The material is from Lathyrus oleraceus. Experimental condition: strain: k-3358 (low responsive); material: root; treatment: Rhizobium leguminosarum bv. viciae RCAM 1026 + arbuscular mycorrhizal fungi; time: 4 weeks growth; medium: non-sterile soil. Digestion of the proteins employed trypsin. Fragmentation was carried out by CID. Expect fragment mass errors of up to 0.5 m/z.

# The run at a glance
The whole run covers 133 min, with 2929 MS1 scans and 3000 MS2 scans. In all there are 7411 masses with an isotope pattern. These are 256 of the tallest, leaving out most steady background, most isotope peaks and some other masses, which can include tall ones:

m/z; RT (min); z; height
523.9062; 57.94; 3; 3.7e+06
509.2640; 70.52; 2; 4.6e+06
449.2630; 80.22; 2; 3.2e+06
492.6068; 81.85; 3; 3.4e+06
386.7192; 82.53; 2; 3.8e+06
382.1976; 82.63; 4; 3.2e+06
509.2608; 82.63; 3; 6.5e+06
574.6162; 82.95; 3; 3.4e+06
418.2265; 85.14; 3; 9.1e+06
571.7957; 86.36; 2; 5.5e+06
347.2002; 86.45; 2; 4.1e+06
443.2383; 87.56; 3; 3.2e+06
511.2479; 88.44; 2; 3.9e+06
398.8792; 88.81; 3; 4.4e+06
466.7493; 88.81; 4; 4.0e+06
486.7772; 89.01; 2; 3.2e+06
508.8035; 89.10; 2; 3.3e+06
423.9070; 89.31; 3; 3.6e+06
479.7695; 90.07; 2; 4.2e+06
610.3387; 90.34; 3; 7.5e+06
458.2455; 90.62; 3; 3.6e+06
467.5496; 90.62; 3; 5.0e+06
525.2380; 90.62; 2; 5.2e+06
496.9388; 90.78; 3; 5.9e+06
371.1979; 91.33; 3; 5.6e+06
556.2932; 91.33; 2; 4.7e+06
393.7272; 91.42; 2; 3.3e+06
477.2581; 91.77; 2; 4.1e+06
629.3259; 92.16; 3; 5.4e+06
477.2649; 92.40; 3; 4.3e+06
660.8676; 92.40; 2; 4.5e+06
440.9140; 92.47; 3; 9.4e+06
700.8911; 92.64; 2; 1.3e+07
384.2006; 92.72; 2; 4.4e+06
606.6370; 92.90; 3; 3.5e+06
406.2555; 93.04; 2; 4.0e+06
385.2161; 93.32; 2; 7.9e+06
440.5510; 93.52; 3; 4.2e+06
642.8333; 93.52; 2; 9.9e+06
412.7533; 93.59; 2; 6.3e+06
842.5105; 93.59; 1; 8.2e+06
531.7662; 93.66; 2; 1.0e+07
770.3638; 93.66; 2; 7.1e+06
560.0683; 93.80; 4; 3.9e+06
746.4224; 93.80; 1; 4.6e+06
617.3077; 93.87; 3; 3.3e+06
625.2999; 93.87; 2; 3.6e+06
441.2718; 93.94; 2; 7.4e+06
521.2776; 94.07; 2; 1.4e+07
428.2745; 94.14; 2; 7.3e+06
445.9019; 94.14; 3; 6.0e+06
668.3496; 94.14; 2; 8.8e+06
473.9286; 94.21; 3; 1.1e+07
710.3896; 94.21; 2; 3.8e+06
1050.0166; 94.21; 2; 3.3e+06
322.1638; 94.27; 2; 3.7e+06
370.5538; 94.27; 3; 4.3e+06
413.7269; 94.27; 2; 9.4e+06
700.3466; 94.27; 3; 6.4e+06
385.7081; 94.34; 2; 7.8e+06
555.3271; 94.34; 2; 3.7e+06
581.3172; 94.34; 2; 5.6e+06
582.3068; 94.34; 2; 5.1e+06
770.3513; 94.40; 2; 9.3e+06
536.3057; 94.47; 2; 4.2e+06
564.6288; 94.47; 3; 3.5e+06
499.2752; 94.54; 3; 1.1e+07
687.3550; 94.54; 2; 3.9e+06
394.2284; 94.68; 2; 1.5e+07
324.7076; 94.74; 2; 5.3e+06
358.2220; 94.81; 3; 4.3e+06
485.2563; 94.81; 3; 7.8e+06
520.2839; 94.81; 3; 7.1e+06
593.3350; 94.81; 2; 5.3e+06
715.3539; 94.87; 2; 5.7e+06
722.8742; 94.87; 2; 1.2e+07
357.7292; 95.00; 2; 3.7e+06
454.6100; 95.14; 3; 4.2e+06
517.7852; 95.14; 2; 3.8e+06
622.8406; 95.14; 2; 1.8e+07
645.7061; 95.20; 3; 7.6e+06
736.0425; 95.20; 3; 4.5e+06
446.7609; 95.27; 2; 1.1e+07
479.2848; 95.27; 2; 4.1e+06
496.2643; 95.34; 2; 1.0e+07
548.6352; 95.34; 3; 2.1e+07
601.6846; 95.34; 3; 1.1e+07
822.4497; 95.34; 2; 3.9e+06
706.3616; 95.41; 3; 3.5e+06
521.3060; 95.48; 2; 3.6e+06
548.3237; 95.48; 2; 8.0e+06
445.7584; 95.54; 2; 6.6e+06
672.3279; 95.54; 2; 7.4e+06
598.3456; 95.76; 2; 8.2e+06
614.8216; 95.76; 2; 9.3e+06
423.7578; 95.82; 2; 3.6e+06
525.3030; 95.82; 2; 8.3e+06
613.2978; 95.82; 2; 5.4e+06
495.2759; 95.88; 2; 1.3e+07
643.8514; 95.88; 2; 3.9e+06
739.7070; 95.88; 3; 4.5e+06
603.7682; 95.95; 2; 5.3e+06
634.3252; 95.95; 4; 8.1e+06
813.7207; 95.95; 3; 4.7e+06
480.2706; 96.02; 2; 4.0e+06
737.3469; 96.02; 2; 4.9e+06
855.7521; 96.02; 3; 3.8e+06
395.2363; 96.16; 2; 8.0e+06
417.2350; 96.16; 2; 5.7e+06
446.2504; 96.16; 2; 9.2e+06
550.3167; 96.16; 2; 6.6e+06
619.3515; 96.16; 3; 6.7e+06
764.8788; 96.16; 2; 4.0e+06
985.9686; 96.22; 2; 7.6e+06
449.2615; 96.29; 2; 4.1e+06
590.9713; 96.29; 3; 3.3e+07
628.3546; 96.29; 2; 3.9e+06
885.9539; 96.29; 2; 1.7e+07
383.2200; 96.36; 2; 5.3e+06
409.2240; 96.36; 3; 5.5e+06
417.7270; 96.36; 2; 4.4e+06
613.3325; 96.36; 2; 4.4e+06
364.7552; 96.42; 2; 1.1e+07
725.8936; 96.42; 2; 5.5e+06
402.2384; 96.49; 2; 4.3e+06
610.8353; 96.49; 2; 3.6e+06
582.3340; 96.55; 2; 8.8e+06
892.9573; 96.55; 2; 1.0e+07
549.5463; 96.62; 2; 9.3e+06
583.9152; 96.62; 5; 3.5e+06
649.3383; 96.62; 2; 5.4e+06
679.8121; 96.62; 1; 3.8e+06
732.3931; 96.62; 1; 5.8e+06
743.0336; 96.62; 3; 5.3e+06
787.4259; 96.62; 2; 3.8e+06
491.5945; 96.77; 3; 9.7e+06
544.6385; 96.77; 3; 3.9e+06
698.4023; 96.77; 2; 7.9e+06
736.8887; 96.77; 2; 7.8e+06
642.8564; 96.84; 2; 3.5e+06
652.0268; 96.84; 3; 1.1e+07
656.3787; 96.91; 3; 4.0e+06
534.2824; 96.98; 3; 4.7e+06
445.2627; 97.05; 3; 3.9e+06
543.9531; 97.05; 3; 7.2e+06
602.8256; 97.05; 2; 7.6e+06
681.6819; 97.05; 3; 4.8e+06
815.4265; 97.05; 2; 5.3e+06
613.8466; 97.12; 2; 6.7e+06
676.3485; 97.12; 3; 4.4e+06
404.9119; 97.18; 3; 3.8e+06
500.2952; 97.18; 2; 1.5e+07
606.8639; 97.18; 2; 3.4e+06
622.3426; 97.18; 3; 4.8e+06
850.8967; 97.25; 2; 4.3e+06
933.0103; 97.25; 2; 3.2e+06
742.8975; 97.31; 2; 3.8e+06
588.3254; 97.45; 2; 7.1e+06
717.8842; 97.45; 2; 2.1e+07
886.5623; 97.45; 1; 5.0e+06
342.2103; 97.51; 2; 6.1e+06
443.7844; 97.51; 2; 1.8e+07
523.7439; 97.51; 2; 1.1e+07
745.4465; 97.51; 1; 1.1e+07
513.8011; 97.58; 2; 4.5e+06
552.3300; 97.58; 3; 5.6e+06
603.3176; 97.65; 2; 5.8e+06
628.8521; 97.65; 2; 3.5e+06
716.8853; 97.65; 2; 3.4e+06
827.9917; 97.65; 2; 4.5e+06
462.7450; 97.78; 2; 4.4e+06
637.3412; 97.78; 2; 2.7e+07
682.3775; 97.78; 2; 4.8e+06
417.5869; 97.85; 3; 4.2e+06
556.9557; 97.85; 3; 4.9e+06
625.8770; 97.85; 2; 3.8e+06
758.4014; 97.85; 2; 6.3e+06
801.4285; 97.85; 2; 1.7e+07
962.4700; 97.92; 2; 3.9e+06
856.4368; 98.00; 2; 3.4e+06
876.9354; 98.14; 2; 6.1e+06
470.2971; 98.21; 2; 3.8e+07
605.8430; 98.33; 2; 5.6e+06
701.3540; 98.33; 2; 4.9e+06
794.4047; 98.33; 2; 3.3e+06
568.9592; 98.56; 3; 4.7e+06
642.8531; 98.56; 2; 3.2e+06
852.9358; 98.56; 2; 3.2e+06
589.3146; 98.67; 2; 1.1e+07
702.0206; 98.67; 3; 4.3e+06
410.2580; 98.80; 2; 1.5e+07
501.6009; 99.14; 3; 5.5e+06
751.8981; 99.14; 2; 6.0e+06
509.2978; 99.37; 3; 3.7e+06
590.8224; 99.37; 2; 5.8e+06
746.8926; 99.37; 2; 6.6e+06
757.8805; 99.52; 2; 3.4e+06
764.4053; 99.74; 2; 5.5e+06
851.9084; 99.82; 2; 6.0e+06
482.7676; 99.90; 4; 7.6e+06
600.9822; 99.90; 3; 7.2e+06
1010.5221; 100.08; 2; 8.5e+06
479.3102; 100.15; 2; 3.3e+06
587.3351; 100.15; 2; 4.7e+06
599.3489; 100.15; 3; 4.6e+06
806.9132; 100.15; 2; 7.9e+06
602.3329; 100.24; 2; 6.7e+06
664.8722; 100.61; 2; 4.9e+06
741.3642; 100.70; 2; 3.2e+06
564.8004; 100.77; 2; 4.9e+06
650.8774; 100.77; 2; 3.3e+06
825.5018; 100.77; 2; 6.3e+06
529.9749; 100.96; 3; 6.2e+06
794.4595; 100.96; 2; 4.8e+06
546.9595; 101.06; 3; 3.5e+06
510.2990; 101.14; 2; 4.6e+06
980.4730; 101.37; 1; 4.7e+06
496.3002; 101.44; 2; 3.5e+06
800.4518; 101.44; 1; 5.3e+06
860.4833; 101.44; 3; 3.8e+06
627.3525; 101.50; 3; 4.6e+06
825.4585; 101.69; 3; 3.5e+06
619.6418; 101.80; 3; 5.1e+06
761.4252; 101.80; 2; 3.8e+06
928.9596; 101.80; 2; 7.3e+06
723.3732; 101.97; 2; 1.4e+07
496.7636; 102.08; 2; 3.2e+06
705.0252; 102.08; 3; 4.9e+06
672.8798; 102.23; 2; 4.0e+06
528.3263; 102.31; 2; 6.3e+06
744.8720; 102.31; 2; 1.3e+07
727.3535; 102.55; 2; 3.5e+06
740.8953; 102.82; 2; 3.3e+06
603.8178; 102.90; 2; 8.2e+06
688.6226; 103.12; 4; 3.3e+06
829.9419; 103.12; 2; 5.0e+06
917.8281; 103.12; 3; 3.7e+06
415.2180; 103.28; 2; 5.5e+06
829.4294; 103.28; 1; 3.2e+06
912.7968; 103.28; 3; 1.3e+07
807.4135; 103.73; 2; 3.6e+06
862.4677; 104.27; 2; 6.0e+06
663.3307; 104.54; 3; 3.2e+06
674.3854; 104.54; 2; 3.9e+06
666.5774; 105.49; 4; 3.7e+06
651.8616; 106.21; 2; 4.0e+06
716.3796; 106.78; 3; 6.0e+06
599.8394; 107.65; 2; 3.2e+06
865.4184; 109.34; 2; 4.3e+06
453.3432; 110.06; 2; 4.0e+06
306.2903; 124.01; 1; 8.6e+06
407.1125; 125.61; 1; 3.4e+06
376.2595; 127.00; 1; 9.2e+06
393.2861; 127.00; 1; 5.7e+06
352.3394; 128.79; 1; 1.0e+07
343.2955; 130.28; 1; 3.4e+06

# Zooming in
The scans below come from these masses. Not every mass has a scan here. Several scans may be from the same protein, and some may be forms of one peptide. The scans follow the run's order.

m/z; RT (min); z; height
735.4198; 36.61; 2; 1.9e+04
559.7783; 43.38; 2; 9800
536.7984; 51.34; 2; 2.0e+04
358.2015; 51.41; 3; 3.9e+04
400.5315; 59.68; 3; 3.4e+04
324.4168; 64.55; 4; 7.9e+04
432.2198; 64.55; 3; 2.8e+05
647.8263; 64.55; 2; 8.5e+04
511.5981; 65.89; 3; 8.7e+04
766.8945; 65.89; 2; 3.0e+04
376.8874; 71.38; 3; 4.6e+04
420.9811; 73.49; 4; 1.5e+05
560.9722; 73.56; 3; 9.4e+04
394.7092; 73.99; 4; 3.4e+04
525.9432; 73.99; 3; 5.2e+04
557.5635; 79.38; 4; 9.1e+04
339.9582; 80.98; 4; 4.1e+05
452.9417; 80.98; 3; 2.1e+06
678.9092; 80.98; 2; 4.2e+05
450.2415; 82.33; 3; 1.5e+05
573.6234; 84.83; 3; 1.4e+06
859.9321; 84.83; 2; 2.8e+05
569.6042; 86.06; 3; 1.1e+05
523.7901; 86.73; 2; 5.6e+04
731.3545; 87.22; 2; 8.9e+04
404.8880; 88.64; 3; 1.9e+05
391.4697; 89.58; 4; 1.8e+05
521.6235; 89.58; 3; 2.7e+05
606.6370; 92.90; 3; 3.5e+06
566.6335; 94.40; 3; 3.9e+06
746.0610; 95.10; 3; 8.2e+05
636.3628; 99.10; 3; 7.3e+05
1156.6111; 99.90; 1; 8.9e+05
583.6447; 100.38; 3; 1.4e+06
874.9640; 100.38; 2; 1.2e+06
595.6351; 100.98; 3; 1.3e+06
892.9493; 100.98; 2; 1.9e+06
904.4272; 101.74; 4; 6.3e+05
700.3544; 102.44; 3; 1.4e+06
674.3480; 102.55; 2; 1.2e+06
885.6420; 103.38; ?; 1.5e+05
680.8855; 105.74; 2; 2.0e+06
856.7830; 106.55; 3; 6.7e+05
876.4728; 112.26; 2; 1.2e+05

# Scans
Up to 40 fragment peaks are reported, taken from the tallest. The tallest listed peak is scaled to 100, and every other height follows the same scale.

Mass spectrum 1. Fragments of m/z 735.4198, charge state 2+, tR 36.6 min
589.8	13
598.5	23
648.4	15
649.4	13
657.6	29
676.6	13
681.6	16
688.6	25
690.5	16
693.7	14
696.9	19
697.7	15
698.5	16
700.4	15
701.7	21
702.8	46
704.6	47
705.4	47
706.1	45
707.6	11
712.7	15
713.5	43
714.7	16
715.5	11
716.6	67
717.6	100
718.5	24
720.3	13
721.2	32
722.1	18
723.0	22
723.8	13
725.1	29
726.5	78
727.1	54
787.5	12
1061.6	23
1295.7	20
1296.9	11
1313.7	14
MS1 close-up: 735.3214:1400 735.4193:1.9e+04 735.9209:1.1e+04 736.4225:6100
What each peak is: none
Proposed sequence: unidentified

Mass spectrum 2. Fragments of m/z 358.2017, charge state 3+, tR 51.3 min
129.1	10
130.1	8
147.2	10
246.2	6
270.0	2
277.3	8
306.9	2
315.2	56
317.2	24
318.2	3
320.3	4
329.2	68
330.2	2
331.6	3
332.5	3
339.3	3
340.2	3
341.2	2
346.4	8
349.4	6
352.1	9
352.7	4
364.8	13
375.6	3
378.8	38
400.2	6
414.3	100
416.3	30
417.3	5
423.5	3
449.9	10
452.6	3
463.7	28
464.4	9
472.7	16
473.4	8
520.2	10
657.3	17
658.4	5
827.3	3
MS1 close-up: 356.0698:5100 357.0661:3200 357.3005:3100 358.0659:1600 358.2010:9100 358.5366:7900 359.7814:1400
What each peak is: y1 147.2, y2 246.2, y3 317.2, y4 416.3, y5++ 277.3, b4 520.2, b5 657.3, b5++ 329.2, b6++ 378.8, b7 827.3, b7++ 414.3, y1-H2O 129.1, b8++ or y8++ 463.7, y4 iso1 417.3, b5 iso1 658.4
Proposed sequence: FRSEHVAVK (confidence 98%)
Protein: Early leaf senescence abundant cysteine protease (elsa, Q949A2)

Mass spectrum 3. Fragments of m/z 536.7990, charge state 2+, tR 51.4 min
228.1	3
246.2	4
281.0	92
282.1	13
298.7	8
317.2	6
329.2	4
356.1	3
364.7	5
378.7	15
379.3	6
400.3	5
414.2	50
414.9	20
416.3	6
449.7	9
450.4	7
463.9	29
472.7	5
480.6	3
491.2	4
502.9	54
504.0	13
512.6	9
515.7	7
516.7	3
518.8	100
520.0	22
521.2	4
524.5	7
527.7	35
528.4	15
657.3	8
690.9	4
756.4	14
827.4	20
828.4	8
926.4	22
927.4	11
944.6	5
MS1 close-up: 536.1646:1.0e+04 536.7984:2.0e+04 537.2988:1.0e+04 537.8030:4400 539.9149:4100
Same neutral mass as scan 2, at another charge and at about the same time. The peaks in common include scan 2's b5, b6++, b7, b7++, y2, y3 and y4.
What each peak is: y2 246.2, y3 317.2, y4 416.3, b5 657.3, b6 756.4, b6++ 378.7, b7 827.4, b7++ 414.2, b8 926.4, y2-H2O 228.1, prec-H2O++ 527.7, b7 iso1 828.4, b8 iso1 927.4
Proposed sequence: FRSEHVAVK (confidence 99%)
Protein: Early leaf senescence abundant cysteine protease (elsa, Q949A2)

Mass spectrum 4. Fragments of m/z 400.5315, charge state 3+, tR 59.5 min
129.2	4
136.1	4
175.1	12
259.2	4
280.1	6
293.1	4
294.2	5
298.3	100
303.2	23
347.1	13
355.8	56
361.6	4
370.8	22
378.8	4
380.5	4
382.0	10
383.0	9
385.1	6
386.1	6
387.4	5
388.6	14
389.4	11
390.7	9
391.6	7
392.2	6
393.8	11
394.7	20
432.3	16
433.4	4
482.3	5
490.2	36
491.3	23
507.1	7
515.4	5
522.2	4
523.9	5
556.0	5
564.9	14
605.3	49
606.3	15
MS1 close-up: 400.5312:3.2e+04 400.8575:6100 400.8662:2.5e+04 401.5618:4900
What each peak is: y1 175.1, y2 303.2, y3 432.3, y4++ 298.3, y5++ 355.8, y8++ 564.9, b4 490.2, b5 605.3, prec-H2O+++ 394.7, imm. Y 136.1, y3 iso1 433.4, b5 iso1 606.3
Proposed sequence: AFRDDYEKR (confidence 99%)
Protein: Proton pump-interactor 1 (KIW84_056801, A0A9D4WZB2)

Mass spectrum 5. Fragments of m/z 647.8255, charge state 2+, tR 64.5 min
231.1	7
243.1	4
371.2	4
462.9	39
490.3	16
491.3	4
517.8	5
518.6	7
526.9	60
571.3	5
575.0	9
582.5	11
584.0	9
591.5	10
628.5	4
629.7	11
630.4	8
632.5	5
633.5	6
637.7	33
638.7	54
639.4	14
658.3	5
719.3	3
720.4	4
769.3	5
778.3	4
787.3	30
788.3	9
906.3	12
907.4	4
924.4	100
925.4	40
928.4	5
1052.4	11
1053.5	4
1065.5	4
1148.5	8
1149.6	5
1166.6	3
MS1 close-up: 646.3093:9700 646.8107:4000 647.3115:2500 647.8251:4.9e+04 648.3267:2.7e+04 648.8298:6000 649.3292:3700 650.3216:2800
What each peak is: y5 571.3, y6 658.3, y7 787.3, y8 924.4, y8++ 462.9, y9 1052.4, y9++ 526.9, y10++ 591.5, b2 243.1, b3 371.2, b8 928.4, b10 1148.5, b10++ 575.0, y7-H2O 769.3, y8-H2O 906.3, y9-H2O++ 517.8, y10-H2O++ 582.5, b4-H2O 490.3, prec-H2O++ 638.7, y7 iso1 788.3, y8 iso1 925.4, y9 iso1 1053.5, b10 iso1 1149.6
Proposed sequence: IEKHESGFGYK (confidence 99%)
Protein: Kunitz-type trypsin inhibitor-like 2 protein (PIP20-2, O82711) (or a close relative)

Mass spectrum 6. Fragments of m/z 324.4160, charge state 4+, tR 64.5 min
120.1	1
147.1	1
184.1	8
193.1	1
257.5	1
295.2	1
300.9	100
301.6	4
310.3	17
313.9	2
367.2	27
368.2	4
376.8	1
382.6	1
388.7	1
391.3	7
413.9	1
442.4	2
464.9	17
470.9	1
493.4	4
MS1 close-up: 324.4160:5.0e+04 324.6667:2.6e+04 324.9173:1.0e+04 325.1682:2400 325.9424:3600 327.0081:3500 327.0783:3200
What each peak is: y2 310.3, y3 367.2, y3++ 184.1, b7++ 391.3, b8++ 464.9, b9++ 493.4, y3 iso1 368.2
Proposed sequence: IEKHESGFGYK (confidence 90%)
Protein: Kunitz-type trypsin inhibitor-like 2 protein (PIP20-2, O82711) (or a close relative)

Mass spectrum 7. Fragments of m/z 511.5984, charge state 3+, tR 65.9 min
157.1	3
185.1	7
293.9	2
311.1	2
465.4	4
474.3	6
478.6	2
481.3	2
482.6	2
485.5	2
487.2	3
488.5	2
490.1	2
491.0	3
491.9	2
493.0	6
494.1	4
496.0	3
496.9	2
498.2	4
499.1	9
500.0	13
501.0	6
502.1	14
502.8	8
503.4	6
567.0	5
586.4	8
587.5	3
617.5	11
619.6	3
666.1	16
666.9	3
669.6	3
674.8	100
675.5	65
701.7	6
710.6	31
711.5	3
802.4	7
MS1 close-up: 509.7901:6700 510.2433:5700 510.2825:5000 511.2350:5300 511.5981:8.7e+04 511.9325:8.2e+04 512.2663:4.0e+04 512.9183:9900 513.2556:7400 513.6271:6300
What each peak is: y5 586.4, y7 802.4, y10++ 567.0, y11++ 617.5, y12++ 674.8, y13++ 710.6, b2 185.1, y12-H2O++ 666.1, b5-H2O 498.2, a2 157.1, y5 iso1 587.5
Proposed sequence: LADTDSKSEPQTIK (confidence 98%)
Protein: Ras- protein RABE1a (KIW84_031801, A0A9D4XRM0)

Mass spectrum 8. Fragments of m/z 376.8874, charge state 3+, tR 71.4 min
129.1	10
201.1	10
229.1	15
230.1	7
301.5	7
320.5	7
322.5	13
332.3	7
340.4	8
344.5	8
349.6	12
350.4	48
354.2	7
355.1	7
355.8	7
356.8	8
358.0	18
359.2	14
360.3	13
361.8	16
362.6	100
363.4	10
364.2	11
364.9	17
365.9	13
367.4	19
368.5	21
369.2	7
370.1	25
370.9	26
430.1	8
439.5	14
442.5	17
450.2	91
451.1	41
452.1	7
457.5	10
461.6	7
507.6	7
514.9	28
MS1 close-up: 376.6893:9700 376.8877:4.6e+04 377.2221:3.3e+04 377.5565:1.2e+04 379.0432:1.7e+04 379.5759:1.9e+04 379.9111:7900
What each peak is: none
Proposed sequence: not identified

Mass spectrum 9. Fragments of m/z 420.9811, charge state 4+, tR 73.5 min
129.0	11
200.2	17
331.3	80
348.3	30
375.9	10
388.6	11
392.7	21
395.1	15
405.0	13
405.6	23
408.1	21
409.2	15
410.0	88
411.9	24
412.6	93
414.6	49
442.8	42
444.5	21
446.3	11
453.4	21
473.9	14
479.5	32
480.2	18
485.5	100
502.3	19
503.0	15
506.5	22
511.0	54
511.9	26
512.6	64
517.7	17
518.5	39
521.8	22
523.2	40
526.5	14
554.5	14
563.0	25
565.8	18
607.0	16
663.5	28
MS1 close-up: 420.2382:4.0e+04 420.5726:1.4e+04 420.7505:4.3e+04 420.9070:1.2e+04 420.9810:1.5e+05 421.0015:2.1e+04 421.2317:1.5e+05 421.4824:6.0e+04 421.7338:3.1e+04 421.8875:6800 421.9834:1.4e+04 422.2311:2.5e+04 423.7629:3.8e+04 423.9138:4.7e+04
What each peak is: y4 446.3, y6++ 331.3, y9++ 521.8, y9+++ 348.3, y11++ 607.0, y12++ 663.5, y12+++ 442.8, y13+++ 485.5, y14+++ 523.2, b5 526.5, b9++ 511.0, b10++ 554.5, b11+++ 412.6, b14+++ 512.6, y1-H2O 129.0, a2 200.2, y7++ or b7++ 388.6, y8++ or b8++ 453.4
Proposed sequence: NLKLGIHEDSQNKGK (confidence 99%)
Protein: Histidine kinase/HSP90-like ATPase domain-containing protein (KIW84_054678, A0A9D5AIS4)

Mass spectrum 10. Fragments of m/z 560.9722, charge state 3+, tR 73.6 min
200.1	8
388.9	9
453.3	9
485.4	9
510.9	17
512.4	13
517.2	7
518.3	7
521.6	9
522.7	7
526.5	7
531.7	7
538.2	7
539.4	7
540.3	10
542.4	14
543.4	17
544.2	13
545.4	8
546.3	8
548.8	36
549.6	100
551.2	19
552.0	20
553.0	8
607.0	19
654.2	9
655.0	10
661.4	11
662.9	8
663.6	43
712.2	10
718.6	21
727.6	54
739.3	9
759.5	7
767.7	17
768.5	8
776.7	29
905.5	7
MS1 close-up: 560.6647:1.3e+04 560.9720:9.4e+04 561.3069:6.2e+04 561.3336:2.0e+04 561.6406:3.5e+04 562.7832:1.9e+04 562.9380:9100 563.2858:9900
Same neutral mass as scan 9, at another charge and at about the same time. The peaks in common include that scan's b5, b9++, y11++, y12++ and y13+++.
What each peak is: y6 661.4, y11++ 607.0, y12++ 663.6, y13++ 727.6, y13+++ 485.4, b5 526.5, b9++ 510.9, y13-H2O++ 718.6, y7++ or b7++ 388.9, y8++ or b8++ 453.3, b7 or y7 776.7
Proposed sequence: NLKLGIHEDSQNKGK (confidence 99%)
Protein: Histidine kinase/HSP90-like ATPase domain-containing protein (KIW84_054678, A0A9D5AIS4)

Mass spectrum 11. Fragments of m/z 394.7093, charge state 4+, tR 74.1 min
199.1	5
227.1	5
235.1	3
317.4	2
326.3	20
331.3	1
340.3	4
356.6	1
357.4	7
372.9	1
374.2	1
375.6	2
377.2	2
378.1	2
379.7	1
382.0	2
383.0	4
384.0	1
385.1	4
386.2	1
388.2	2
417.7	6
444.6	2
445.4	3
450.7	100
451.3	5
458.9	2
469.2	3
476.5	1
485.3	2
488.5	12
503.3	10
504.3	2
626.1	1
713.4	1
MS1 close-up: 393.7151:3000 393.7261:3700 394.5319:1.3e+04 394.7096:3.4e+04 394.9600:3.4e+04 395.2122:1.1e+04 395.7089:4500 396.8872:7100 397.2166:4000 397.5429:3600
What each peak is: y11+++ 417.7, y12+++ 450.7, y13+++ 488.5, b2 227.1, b3 326.3, a2 199.1
Proposed sequence: ILVGNKADMDESKR (confidence 90%)
Protein: Ras- protein RABE1a (KIW84_031801, A0A9D4XRM0)

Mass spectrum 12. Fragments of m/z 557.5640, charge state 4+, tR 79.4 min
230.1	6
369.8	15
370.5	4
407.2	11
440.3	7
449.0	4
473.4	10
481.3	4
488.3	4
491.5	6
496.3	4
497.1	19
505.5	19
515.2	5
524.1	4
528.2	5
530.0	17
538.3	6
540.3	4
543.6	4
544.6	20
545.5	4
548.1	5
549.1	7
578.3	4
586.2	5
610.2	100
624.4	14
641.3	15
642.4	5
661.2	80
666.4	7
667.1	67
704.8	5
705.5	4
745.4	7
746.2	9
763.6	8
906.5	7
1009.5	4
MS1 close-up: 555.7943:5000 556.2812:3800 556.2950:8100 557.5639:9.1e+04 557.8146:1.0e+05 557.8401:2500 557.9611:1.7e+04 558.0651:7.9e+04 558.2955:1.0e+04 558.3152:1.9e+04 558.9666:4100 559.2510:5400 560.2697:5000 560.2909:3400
What each peak is: y4 473.4, y6 641.3, y7++ 369.8, y9 906.5, y12++ 610.2, y12+++ 407.2, y13++ 666.4, b2 230.1, b9 1009.5, b9++ 505.5, b12++ 661.2, b14++ 745.4, b15+++ 530.0, y5 or b10-H2O++ 544.6, y6-NH3 or y18+++ 624.4, y6 iso1 642.4
Proposed sequence: TQQNKPAQLPSKPAPPAQAVR (confidence 99%)
Protein: Hyaluronan/mRNA-binding protein domain-containing protein (KIW84_033284, A0A9D4XWH1)

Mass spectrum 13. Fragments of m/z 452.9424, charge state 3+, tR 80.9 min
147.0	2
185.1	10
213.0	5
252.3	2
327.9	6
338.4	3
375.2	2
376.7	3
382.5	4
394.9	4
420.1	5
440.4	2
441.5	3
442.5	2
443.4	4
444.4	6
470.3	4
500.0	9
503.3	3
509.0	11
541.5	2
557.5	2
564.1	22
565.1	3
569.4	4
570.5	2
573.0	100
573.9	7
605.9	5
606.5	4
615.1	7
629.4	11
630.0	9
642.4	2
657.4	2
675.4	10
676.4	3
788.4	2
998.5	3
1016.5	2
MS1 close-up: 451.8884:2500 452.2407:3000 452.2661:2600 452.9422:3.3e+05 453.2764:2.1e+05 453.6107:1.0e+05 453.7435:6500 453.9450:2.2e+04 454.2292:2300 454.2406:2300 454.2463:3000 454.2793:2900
What each peak is: y1 147.0, y3 375.2, y4 503.3, y4++ 252.3, y6 675.4, y6++ 338.4, y7 788.4, y7++ 394.9, y8++ 444.4, y9 1016.5, y9++ 509.0, y10++ 573.0, y11++ 629.4, b2 213.0, b4 470.3, b5 569.4, b11++ 605.9, y6-H2O 657.4, y9-H2O++ 500.0, y10-H2O++ 564.1, a2 185.1, y6 iso1 676.4
Proposed sequence: VIKEVLGDKVEK (confidence 99%)
Protein: Histidine kinase/HSP90-like ATPase domain-containing protein (KIW84_054678, A0A9D5AIS4)

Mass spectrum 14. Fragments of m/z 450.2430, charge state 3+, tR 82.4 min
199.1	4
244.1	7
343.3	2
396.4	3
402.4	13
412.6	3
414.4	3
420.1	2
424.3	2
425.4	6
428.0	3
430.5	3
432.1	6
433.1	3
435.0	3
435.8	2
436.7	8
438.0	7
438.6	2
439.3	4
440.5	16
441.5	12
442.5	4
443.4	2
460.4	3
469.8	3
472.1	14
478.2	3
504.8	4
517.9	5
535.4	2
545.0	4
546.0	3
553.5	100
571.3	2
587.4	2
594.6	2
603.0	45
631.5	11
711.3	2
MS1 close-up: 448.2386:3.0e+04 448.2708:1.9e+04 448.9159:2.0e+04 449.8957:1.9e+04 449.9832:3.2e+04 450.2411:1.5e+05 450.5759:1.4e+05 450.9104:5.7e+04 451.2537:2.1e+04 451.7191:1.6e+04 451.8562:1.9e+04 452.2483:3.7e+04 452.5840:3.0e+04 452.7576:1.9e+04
What each peak is: y5 571.3, y10++ 603.0, y10+++ 402.4, y11++ 631.5, b8++ 439.3, y4 or y8++ 472.1, y9++ or b10++ 553.5
Proposed sequence: SGVYKENVEVPK (confidence 99%)
Protein: pectinesterase (KIW84_045635, A0A9D5AXF5)

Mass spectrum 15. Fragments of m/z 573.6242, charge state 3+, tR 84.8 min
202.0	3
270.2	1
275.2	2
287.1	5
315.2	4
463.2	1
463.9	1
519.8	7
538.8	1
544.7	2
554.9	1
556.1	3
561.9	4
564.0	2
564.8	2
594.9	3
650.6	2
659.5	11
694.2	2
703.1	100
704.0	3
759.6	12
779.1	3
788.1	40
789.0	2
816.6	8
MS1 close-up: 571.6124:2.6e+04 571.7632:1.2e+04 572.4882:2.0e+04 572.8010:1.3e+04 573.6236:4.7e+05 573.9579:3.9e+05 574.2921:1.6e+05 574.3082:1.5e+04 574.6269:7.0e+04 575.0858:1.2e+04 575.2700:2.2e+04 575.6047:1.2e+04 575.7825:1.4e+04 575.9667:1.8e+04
What each peak is: y10++ 594.9, y11++ 659.5, y12++ 703.1, y13++ 759.6, y14++ 788.1, y15++ 816.6, b3 202.0, b4 315.2, a4 287.1
Proposed sequence: SGGLSENLTDQQVDKK (confidence 90%)
Protein: 6-phosphogluconate dehydrogenase, decarboxylating (KIW84_035858, A0A9D4Y793)

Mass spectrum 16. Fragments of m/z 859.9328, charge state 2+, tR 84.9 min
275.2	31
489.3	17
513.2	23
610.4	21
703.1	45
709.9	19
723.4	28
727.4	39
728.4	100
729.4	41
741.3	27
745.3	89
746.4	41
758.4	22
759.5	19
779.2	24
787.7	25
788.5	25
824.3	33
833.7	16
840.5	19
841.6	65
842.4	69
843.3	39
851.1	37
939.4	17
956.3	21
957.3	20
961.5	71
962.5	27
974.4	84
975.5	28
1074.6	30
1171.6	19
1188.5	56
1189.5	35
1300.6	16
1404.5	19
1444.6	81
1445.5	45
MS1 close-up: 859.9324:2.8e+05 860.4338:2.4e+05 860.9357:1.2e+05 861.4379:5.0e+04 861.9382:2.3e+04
What each peak is: y2 275.2, y4 489.3, y6 745.3, y8 961.5, y9 1074.6, y10 1188.5, y12 1404.5, y12++ 703.1, y14++ 787.7, b8 758.4, b10 974.4, b14 1444.6, y11-NH3 1300.6, b6-H2O 513.2, b8-NH3 741.3, b10-H2O 956.3, prec-H2O++ 851.1, y6 iso1 746.4, y8 iso1 962.5, b10 iso1 975.5, y10 iso1 1189.5, b14 iso1 1445.5
Proposed sequence: SGGLSENLTDQQVDKK (confidence 99%)
Protein: 6-phosphogluconate dehydrogenase, decarboxylating (KIW84_035858, A0A9D4Y793)

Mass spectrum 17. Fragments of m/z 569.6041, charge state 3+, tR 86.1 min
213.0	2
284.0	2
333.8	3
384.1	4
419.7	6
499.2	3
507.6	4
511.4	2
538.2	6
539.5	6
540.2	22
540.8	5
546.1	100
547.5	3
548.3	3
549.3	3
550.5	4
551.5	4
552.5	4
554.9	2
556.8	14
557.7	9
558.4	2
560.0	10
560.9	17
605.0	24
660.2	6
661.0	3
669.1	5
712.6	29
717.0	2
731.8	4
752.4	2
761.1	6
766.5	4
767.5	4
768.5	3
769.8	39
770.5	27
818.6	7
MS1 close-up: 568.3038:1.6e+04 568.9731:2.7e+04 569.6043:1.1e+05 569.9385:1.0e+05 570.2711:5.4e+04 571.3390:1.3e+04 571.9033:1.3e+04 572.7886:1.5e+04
What each peak is: y9++ 540.8, y11++ 605.0, y12++ 669.1, y13++ 712.6, y14++ 769.8, y15++ 818.6, y15+++ 546.1, b5 499.2
Proposed sequence: APDSQGALEGDKFSER (confidence 99%)
Protein: Hyaluronan/mRNA-binding protein domain-containing protein (KIW84_033284, A0A9D4XWH1)

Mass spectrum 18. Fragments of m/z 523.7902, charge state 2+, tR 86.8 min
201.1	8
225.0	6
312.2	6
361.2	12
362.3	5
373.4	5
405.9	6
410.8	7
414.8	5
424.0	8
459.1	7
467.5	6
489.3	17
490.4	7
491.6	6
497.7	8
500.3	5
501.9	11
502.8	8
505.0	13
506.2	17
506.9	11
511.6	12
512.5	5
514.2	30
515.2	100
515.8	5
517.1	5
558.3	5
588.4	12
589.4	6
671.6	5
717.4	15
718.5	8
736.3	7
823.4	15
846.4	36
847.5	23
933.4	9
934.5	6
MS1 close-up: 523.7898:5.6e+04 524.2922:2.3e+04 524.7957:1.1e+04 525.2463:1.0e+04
What each peak is: y3 361.2, y4 489.3, y5 588.4, y6 717.4, y7 846.4, y7++ 424.0, y8 933.4, y8++ 467.5, b2 201.1, b4 459.1, b5 558.3, b3-H2O 312.2, prec-H2O++ 515.2, y4 iso1 490.4, y5 iso1 589.4, y6 iso1 718.5, y7 iso1 847.5, y8 iso1 934.5
Proposed sequence: LSEEVQTLK (confidence 99%)
Protein: Uncharacterized protein (KIW84_074098, A0A9D4VSV0)

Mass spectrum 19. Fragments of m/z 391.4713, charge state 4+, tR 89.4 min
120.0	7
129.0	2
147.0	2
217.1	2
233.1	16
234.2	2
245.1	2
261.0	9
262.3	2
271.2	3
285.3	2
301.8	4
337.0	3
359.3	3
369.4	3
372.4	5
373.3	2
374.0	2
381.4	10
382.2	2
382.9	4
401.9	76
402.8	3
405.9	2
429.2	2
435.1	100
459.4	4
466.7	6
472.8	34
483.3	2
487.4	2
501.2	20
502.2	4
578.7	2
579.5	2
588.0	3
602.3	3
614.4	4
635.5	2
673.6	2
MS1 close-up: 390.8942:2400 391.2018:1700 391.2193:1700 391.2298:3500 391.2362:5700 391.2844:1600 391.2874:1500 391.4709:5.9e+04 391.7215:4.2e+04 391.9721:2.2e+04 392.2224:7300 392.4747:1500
What each peak is: y7++ 401.9, y8++ 459.4, y12+++ 435.1, y13+++ 472.8, b2 261.0, b7++ 381.4, y3-H2O 271.2, b5-NH3 501.2, a2 233.1, b5-NH3 iso1 502.2
Proposed sequence: FLSGLKDERVEAAK (confidence 90%)
Protein: 6-phosphogluconate dehydrogenase, decarboxylating (KIW84_035858, A0A9D4Y793)

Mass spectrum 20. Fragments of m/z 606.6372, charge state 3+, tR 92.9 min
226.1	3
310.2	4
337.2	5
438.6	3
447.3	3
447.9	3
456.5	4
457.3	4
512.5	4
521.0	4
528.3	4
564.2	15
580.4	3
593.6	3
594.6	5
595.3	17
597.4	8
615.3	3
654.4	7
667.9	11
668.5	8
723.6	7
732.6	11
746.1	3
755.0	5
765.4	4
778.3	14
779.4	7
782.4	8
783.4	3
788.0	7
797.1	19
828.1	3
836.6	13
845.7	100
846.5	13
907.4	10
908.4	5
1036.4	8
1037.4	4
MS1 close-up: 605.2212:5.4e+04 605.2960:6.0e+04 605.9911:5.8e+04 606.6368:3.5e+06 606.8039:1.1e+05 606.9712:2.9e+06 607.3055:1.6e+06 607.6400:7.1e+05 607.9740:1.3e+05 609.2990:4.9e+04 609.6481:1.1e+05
What each peak is: y2 310.2, y3 457.3, y4 528.3, y5 615.3, y6 778.3, y7 907.4, y8 1036.4, y11++ 667.9, y12++ 732.6, y13++ 797.1, y14++ 845.7, y14+++ 564.2, b2 226.1, b6 654.4, b7 782.4, b8++ 456.5, b9++ 521.0, b13++ 755.0, b3-H2O 337.2, b5-NH3 580.4, b14++ or y14-H2O++ 836.6, y6 iso1 779.4, b7 iso1 783.4, y7 iso1 908.4, y8 iso1 1037.4
Proposed sequence: KPEEIGKEEYSAFYK (confidence 99%)
Protein: Histidine kinase/HSP90-like ATPase domain-containing protein (KIW84_054678, A0A9D5AIS4)

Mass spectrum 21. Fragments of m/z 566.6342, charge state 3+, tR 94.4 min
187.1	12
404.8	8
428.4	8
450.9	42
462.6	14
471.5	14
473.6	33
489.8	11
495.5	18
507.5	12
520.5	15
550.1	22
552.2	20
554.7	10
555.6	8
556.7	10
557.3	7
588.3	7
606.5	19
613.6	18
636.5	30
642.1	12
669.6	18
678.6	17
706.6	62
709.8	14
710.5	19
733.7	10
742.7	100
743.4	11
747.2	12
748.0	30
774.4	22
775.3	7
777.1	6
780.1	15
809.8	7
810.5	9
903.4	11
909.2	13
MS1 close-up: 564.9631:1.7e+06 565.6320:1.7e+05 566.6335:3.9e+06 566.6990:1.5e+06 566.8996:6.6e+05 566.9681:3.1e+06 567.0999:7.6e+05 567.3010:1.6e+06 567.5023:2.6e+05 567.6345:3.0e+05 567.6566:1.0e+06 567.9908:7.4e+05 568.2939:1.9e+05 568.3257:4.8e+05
What each peak is: y4 473.6, y5 588.3, y6 774.4, y7 903.4, y11++ 678.6, y12++ 742.7, y12+++ 495.5, b12-H2O++ 710.5, a2 187.1, b10++ or y10++ 613.6, y6 iso1 775.3
Proposed sequence: TIKEVSHEWDLVNK (confidence 99%)
Protein: Histidine kinase/HSP90-like ATPase domain-containing protein (KIW84_054678, A0A9D5AIS4)

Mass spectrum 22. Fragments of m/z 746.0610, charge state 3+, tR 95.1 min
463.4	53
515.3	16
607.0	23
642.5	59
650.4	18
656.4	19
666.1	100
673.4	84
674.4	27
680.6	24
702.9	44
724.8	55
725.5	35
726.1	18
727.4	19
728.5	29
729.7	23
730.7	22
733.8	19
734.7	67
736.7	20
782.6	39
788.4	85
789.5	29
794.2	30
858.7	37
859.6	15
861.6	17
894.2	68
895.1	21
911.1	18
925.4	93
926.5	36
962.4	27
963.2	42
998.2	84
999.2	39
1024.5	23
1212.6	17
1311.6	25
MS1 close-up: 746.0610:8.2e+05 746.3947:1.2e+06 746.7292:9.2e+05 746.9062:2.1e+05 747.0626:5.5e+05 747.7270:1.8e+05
What each peak is: y4 515.3, y6 673.4, y7 788.4, y8 925.4, y8++ 463.4, y12++ 680.6, y14++ 794.2, y15++ 858.7, y16++ 894.2, y17++ 962.4, y18++ 998.2, y18+++ 666.1, b12 1311.6, b13++ 724.8, b14++ 782.6, b16++ 861.6, b17++ 911.1, y11++ or b11++ 607.0, b6 or b18+++ 650.4, b12++ or y6-NH3 656.4, y9 or b9 1024.5, y11 or b11 1212.6, y6 iso1 674.4, y7 iso1 789.5, y8 iso1 926.5
Proposed sequence: LQAHAEKVFGMVHDSAVQLR (confidence 99%)
Protein: Leghemoglobin Lb120-29 (O48665)

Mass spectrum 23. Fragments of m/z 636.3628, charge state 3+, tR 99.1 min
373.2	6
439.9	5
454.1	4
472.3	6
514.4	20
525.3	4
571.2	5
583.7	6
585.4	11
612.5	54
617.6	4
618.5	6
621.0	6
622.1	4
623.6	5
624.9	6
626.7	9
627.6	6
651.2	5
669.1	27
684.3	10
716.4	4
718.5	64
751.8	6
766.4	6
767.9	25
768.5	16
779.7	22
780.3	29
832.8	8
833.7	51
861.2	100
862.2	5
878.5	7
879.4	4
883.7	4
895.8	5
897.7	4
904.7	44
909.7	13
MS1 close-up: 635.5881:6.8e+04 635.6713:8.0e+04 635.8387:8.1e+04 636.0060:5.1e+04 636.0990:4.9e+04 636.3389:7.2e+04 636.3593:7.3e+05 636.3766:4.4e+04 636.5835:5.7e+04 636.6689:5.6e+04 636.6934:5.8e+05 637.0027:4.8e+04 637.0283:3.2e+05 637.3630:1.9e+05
What each peak is: y4 525.3, y7 766.4, y12++ 612.5, y13++ 669.1, y14++ 718.5, y15++ 767.9, y16++ 832.8, y17++ 861.2, y18++ 904.7, b4 373.2, b5 472.3, b7 684.3, b14-H2O++ or b14-NH3++ 626.7
Proposed sequence: VSGEVVLGDATLGAIHIQK (confidence 90%)
Protein: Leghemoglobin Lb120-29 (O48665)

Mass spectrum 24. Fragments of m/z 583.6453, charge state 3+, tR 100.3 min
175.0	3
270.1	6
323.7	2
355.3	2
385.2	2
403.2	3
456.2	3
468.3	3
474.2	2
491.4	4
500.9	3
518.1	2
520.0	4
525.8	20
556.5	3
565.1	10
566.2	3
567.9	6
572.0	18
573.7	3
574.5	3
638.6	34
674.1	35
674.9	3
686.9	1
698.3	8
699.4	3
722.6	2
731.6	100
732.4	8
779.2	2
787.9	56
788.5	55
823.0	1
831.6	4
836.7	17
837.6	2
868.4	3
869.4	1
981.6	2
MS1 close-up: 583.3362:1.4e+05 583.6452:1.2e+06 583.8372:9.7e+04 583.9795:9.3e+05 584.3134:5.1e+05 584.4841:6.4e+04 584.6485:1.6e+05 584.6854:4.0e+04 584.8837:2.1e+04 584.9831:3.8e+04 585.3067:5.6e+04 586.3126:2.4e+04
What each peak is: y6++ 323.7, y9++ 500.9, y10++ 565.1, y11++ 638.6, y12++ 674.1, y13++ 731.6, y14++ 787.9, y14+++ 525.8, y15++ 831.6, b2 175.0, b4 403.2, b5 474.2, y13-H2O++ 722.6, b3-H2O 270.1, b5-H2O 456.2
Proposed sequence: SSLDAFQQILKNEGAK (confidence 99%)
Protein: ADP/ATP translocase (KIW84_055775, A0A9D5AIV8)

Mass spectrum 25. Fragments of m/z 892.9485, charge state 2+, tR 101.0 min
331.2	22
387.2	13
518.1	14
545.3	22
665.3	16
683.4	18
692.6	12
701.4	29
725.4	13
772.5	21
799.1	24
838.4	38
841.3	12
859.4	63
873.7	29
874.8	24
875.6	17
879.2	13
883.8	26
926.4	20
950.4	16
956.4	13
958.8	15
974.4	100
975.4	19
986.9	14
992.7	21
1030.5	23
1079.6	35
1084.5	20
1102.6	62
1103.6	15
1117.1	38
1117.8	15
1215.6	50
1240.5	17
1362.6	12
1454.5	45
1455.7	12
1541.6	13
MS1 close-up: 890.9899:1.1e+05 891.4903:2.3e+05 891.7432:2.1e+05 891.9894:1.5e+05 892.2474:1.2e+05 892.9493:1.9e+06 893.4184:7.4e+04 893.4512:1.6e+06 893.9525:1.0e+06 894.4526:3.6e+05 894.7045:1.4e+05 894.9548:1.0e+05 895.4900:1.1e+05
What each peak is: y3 331.2, y5 545.3, y7 701.4, y8 772.5, y8++ 387.2, y9 859.4, y10 974.4, y11 1102.6, y12 1215.6, y13 1362.6, y14++ 725.4, y15++ 799.1, b8 926.4, b10 1084.5, b12 1240.5, b14 1454.5, b15 1541.6, y10-H2O 956.4, b6-H2O 665.3, b6 or y7-H2O 683.4, prec-H2O++ 883.8, y10 iso1 975.4, y11 iso1 1103.6, b14 iso1 1455.7
Proposed sequence: GMFSFLKDSAGVVDSPK (confidence 99%)
Protein: Leghemoglobin Lb120-29 (O48665)

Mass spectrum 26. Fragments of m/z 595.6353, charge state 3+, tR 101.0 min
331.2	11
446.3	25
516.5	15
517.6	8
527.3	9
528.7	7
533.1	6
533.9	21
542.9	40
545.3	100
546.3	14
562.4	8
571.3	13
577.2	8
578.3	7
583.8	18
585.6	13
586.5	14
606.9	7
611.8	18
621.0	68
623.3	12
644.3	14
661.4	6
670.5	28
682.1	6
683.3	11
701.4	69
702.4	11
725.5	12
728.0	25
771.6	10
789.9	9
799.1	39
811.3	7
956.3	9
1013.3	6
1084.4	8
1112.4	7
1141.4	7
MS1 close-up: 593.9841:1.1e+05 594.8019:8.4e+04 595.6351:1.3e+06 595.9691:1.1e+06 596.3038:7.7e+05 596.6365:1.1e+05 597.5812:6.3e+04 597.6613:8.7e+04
Same neutral mass as scan 25, at another charge and at about the same time. The peaks in common include that scan's b10, y3, y5, y7, y14++ and y15++.
What each peak is: y3 331.2, y4 446.3, y5 545.3, y6 644.3, y7 701.4, y13++ 682.1, y14++ 725.5, y15++ 799.1, y15+++ 533.1, b6 683.3, b10 1084.4, b10++ 542.9, b11 1141.4, b11++ 571.3, b12++ 621.0, b13++ 670.5, b14++ 728.0, b15++ 771.6, y15-H2O++ 789.9, b10-H2O++ 533.9, b11-H2O++ 562.4, b12-H2O++ 611.8, b13-H2O++ 661.4, y5 iso1 546.3, y7 iso1 702.4
Proposed sequence: GMFSFLKDSAGVVDSPK (confidence 99%)
Protein: Leghemoglobin Lb120-29 (O48665)

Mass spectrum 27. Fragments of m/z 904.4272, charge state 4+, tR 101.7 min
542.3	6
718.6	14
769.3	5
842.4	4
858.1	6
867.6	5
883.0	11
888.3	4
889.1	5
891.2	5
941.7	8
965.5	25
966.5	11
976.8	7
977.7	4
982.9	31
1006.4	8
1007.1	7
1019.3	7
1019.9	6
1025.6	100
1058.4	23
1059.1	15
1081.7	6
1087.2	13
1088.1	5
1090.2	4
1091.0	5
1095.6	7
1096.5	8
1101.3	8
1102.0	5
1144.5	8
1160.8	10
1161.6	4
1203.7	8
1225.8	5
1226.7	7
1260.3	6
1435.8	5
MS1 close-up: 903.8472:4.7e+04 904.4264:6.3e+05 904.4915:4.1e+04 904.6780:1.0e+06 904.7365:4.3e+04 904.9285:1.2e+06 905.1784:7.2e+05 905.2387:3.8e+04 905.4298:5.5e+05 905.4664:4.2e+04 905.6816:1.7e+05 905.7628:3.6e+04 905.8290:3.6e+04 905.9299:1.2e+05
What each peak is: y9 965.5, y10 1096.5, y13 1435.8, y13++ 718.6, y17++ 941.7, y20++ 1087.2, y21++ 1160.8, y27+++ 982.9, y29+++ 1025.6, y32+++ 1144.5, b5 542.3, b9 842.4, b17++ 867.6, b23++ 1203.7, b24++ 1260.3, y19++ or y30+++ 1058.4, y9 iso1 966.5
Proposed sequence: SPEEVGAGDQGHMFGYATDETPELMPLSHVLATK (confidence 99%)
Protein: S-adenosylmethionine synthase (KIW84_030830, A0A9D5AZU5)

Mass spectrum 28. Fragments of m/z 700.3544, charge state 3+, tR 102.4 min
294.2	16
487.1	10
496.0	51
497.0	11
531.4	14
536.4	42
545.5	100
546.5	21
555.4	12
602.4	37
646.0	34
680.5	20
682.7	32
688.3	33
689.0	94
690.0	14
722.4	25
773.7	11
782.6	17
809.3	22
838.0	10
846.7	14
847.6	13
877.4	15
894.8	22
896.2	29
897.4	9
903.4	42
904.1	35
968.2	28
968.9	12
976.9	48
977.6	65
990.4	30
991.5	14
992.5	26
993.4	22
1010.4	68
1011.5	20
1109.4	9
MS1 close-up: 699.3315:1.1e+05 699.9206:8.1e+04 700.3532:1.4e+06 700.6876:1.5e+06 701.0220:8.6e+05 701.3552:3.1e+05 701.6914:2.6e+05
What each peak is: y2 294.2, y5 722.4, y6 809.3, y8 1010.4, y9 1109.4, y9++ 555.4, b8 877.4, b9 990.4, b9++ 496.0, b10++ 545.5, b11++ 602.4, b12++ 646.0, b13++ 689.0, b14++ 782.6, b15++ 846.7, b16++ 903.4, b17++ 976.9, y8-H2O 992.5, b15-H2O++ 838.0, y4 or b10-H2O++ 536.4, b9 iso1 991.5, y8 iso1 1011.5
Proposed sequence: GFTDKQEALVNSSWELFK (confidence 99%)
Protein: Leghemoglobin Lb120-29 (O48665)

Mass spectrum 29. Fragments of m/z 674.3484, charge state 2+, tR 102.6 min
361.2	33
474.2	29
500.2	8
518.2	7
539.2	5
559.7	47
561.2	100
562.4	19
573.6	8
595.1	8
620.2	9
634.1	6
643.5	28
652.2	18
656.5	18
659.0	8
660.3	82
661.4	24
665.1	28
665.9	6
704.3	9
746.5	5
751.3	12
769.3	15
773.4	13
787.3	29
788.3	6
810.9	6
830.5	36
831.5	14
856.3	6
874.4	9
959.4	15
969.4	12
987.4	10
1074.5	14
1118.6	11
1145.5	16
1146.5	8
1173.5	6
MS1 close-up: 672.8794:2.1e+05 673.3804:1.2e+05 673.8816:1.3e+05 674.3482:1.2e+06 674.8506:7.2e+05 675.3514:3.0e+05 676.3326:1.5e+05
What each peak is: y2 361.2, y3 474.2, y4 561.2, y5 660.3, y6 773.4, y7 830.5, y8 959.4, y9 1074.5, y10 1145.5, b5 518.2, b8 787.3, b9 874.4, b10 987.4, b11 1173.5, b5-H2O 500.2, b8-H2O 769.3, b9-H2O 856.3, b10-H2O 969.4, prec-H2O++ 665.1, y5 iso1 661.4, b8 iso1 788.3, y7 iso1 831.5, y10 iso1 1146.5
Proposed sequence: TTADEGIVSLWR (confidence 99%)
Protein: a variant or close relative of ADP/ATP translocase (KIW84_055775, A0A9D5AIV8)

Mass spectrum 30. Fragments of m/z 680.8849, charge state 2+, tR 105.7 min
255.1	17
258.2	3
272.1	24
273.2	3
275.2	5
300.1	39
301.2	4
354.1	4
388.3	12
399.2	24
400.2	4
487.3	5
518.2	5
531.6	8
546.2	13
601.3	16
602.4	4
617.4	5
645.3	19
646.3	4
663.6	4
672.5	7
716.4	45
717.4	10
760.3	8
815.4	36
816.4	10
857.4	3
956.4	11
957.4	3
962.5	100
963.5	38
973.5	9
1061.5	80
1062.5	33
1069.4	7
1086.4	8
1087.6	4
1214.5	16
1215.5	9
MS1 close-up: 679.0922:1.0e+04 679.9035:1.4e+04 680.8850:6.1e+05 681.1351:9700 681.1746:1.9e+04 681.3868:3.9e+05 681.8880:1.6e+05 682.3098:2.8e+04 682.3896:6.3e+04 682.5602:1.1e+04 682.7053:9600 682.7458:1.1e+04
What each peak is: y2 275.2, y3 388.3, y4 487.3, y5 601.3, y6 716.4, y7 815.4, y8 962.5, y9 1061.5, b2 300.1, b3 399.2, b4 546.2, b5 645.3, b6 760.3, b8 973.5, b9 1086.4, b10 1214.5, y2-NH3 258.2, b7-NH3 857.4, b8-NH3 956.4, b9-NH3 1069.4, a2 272.1, a4 518.2, a5 617.4, b3 iso1 400.2, y5 iso1 602.4, b5 iso1 646.3, y6 iso1 717.4, y7 iso1 816.4, b8-NH3 iso1 957.4, y8 iso1 963.5, y9 iso1 1062.5, b9 iso1 1087.6, b10 iso1 1215.5
Proposed sequence: WLVFVDNVIQK (confidence 99%)
Protein: Kunitz-type trypsin inhibitor-like 2 protein (PIP20-2, O82711) (or a close relative)

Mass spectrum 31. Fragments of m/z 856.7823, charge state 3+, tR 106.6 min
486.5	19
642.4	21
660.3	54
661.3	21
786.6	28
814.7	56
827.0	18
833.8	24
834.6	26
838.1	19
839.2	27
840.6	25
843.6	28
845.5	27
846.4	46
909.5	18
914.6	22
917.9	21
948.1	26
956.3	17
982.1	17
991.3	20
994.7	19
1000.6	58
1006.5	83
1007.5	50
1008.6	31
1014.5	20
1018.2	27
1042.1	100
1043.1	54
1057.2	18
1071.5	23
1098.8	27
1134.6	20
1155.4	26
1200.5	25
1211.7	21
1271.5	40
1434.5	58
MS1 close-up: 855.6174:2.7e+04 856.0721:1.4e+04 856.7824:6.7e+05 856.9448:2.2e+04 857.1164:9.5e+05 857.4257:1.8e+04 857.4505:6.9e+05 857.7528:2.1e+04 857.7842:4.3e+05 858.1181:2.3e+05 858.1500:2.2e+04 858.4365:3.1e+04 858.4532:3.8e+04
What each peak is: y4 486.5, y7 843.6, y8 1006.5, y9 1134.6, b6 660.3, b11 1071.5, b12 1200.5, b13 1271.5, b14 1434.5, b19++ 1042.1, b20++ 1098.8, b21++ 1155.4, b22++ 1211.7, y14-H2O++ 840.6, b6 iso1 661.3, y8 iso1 1007.5
Proposed sequence: RGPSMMPGGSIEAYKYIEDILLK (confidence 99%)
Protein: 6-phosphogluconate dehydrogenase, decarboxylating (KIW84_035858, A0A9D4Y793)

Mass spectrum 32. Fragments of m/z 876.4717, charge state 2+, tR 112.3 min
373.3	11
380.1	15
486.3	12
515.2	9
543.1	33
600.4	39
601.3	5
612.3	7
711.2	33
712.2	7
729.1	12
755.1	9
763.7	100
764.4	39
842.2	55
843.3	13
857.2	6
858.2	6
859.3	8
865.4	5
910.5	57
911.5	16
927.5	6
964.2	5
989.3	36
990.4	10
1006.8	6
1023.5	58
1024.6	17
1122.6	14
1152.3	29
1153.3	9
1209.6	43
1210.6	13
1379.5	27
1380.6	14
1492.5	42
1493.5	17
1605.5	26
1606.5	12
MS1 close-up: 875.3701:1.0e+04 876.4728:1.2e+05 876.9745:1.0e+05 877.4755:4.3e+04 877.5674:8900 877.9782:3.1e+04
What each peak is: y3 373.3, y4 486.3, y5 600.4, y7 910.5, y8 1023.5, y9 1122.6, y10 1209.6, b4 380.1, b5 543.1, b7 729.1, b8 842.2, b9 989.3, b10 1152.3, b12 1379.5, b13 1492.5, b14 1605.5, b6-H2O 612.3, b7-H2O 711.2, a5 515.2, y5 iso1 601.3, b8 iso1 843.3, y7 iso1 911.5, b9 iso1 990.4, y8 iso1 1024.6, b10 iso1 1153.3, y10 iso1 1210.6, b12 iso1 1380.6, b13 iso1 1493.5, b14 iso1 1606.5
Proposed sequence: [-17.0265]-QNPGYSVLFYNIILK (confidence 99%)
Protein: Leghemoglobin Lb120-29 (O48665)

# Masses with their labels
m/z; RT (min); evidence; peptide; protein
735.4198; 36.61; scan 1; unassigned; -
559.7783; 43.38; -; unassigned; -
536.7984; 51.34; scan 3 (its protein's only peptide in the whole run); FRSEHVAVK; elsa (rests on one peptide)
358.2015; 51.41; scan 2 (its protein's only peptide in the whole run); FRSEHVAVK; elsa (rests on one peptide)
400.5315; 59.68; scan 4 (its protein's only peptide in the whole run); AFRDDYEKR; Proton pump-interactor 1 (A0A9D4WZB2) (rests on one peptide)
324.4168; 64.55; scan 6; IEKHESGFGYK; PIP20-2 (or a close relative)
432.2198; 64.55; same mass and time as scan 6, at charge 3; IEKHESGFGYK; PIP20-2 (or a close relative)
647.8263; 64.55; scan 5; IEKHESGFGYK; PIP20-2 (or a close relative)
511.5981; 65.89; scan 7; LADTDSKSEPQTIK; Ras- protein RABE1a (A0A9D4XRM0)
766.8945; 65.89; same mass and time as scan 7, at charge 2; LADTDSKSEPQTIK; Ras- protein RABE1a (A0A9D4XRM0)
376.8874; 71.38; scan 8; unassigned; -
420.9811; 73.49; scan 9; NLKLGIHEDSQNKGK; Histidine kinase/HSP90-like ATPase domain-containing protein (A0A9D5AIS4)
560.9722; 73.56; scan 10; NLKLGIHEDSQNKGK; Histidine kinase/HSP90-like ATPase domain-containing protein (A0A9D5AIS4)
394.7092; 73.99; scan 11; ILVGNKADMDESKR; Ras- protein RABE1a (A0A9D4XRM0)
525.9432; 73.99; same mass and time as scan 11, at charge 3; ILVGNKADMDESKR; Ras- protein RABE1a (A0A9D4XRM0)
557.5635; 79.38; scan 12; TQQNKPAQLPSKPAPPAQAVR; Hyaluronan/mRNA-binding protein domain-containing protein (A0A9D4XWH1)
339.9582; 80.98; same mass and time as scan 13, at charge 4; VIKEVLGDKVEK; Histidine kinase/HSP90-like ATPase domain-containing protein (A0A9D5AIS4)
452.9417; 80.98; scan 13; VIKEVLGDKVEK; Histidine kinase/HSP90-like ATPase domain-containing protein (A0A9D5AIS4)
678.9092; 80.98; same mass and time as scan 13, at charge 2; VIKEVLGDKVEK; Histidine kinase/HSP90-like ATPase domain-containing protein (A0A9D5AIS4)
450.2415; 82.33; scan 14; SGVYKENVEVPK; pectinesterase (A0A9D5AXF5)
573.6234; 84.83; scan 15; SGGLSENLTDQQVDKK; 6-phosphogluconate dehydrogenase, decarboxylating (A0A9D4Y793)
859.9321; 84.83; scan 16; SGGLSENLTDQQVDKK; 6-phosphogluconate dehydrogenase, decarboxylating (A0A9D4Y793)
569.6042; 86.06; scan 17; APDSQGALEGDKFSER; Hyaluronan/mRNA-binding protein domain-containing protein (A0A9D4XWH1)
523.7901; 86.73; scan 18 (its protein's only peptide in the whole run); LSEEVQTLK; Uncharacterized protein (A0A9D4VSV0) (rests on one peptide)
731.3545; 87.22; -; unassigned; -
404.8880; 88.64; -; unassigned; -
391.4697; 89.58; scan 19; FLSGLKDERVEAAK; 6-phosphogluconate dehydrogenase, decarboxylating (A0A9D4Y793)
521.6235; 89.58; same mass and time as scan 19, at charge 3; FLSGLKDERVEAAK; 6-phosphogluconate dehydrogenase, decarboxylating (A0A9D4Y793)
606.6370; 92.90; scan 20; KPEEIGKEEYSAFYK; Histidine kinase/HSP90-like ATPase domain-containing protein (A0A9D5AIS4)
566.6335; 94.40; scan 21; TIKEVSHEWDLVNK; Histidine kinase/HSP90-like ATPase domain-containing protein (A0A9D5AIS4)
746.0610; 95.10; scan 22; LQAHAEKVFGMVHDSAVQLR; Leghemoglobin Lb120-29 (O48665)
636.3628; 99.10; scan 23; VSGEVVLGDATLGAIHIQK; Leghemoglobin Lb120-29 (O48665)
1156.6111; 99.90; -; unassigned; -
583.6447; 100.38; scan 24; SSLDAFQQILKNEGAK; ADP/ATP translocase (A0A9D5AIV8)
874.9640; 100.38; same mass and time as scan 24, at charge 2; SSLDAFQQILKNEGAK; ADP/ATP translocase (A0A9D5AIV8)
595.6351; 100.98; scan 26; GMFSFLKDSAGVVDSPK; Leghemoglobin Lb120-29 (O48665)
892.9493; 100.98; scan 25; GMFSFLKDSAGVVDSPK; Leghemoglobin Lb120-29 (O48665)
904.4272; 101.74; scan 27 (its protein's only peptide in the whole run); SPEEVGAGDQGHMFGYATDETPELMPLSHVLATK; S-adenosylmethionine synthase (A0A9D5AZU5) (rests on one peptide)
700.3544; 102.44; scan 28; GFTDKQEALVNSSWELFK; Leghemoglobin Lb120-29 (O48665)
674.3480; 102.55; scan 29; TTADEGIVSLWR; a variant or close relative of ADP/ATP translocase (A0A9D5AIV8)
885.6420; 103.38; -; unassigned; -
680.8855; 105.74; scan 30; WLVFVDNVIQK; PIP20-2 (or a close relative)
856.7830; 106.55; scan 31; RGPSMMPGGSIEAYKYIEDILLK; 6-phosphogluconate dehydrogenase, decarboxylating (A0A9D4Y793)
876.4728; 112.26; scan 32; [-17.0265]-QNPGYSVLFYNIILK; Leghemoglobin Lb120-29 (O48665)

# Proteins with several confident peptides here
- Scans 5, 6 and 30: 2 peptides of Kunitz-type trypsin inhibitor-like 2 protein (PIP20-2, O82711). These scans cover residues 121-131 and 154-164 of its 217 residues. Each could also come from a close relative.
- Scans 7 and 11: 2 peptides of Ras- protein RABE1a (KIW84_031801, A0A9D4XRM0). These scans cover residues 124-137 and 181-194 of its 216 residues.
- Scans 9, 10, 13, 20 and 21: 4 peptides of Histidine kinase/HSP90-like ATPase domain-containing protein (KIW84_054678, A0A9D5AIS4). These scans cover residues 250-263, 271-285, 415-429 and 545-556 of its 699 residues.
- Scans 12 and 17: 2 peptides of Hyaluronan/mRNA-binding protein domain-containing protein (KIW84_033284, A0A9D4XWH1). These scans cover residues 45-65 and 109-124 of its 366 residues.
- Scans 15, 16, 19 and 31: 3 peptides of 6-phosphogluconate dehydrogenase, decarboxylating (KIW84_035858, A0A9D4Y793). These scans cover residues 141-163, 294-307 and 311-326 of its 486 residues.
- Scans 22, 23, 25, 26, 28 and 32: 5 peptides of Leghemoglobin Lb120-29 (O48665). These scans cover residues 2-34 and 41-96 of its 146 residues.
- Scans 24 and 29: 2 peptides of ADP/ATP translocase (KIW84_055775, A0A9D5AIV8) or of its close relatives.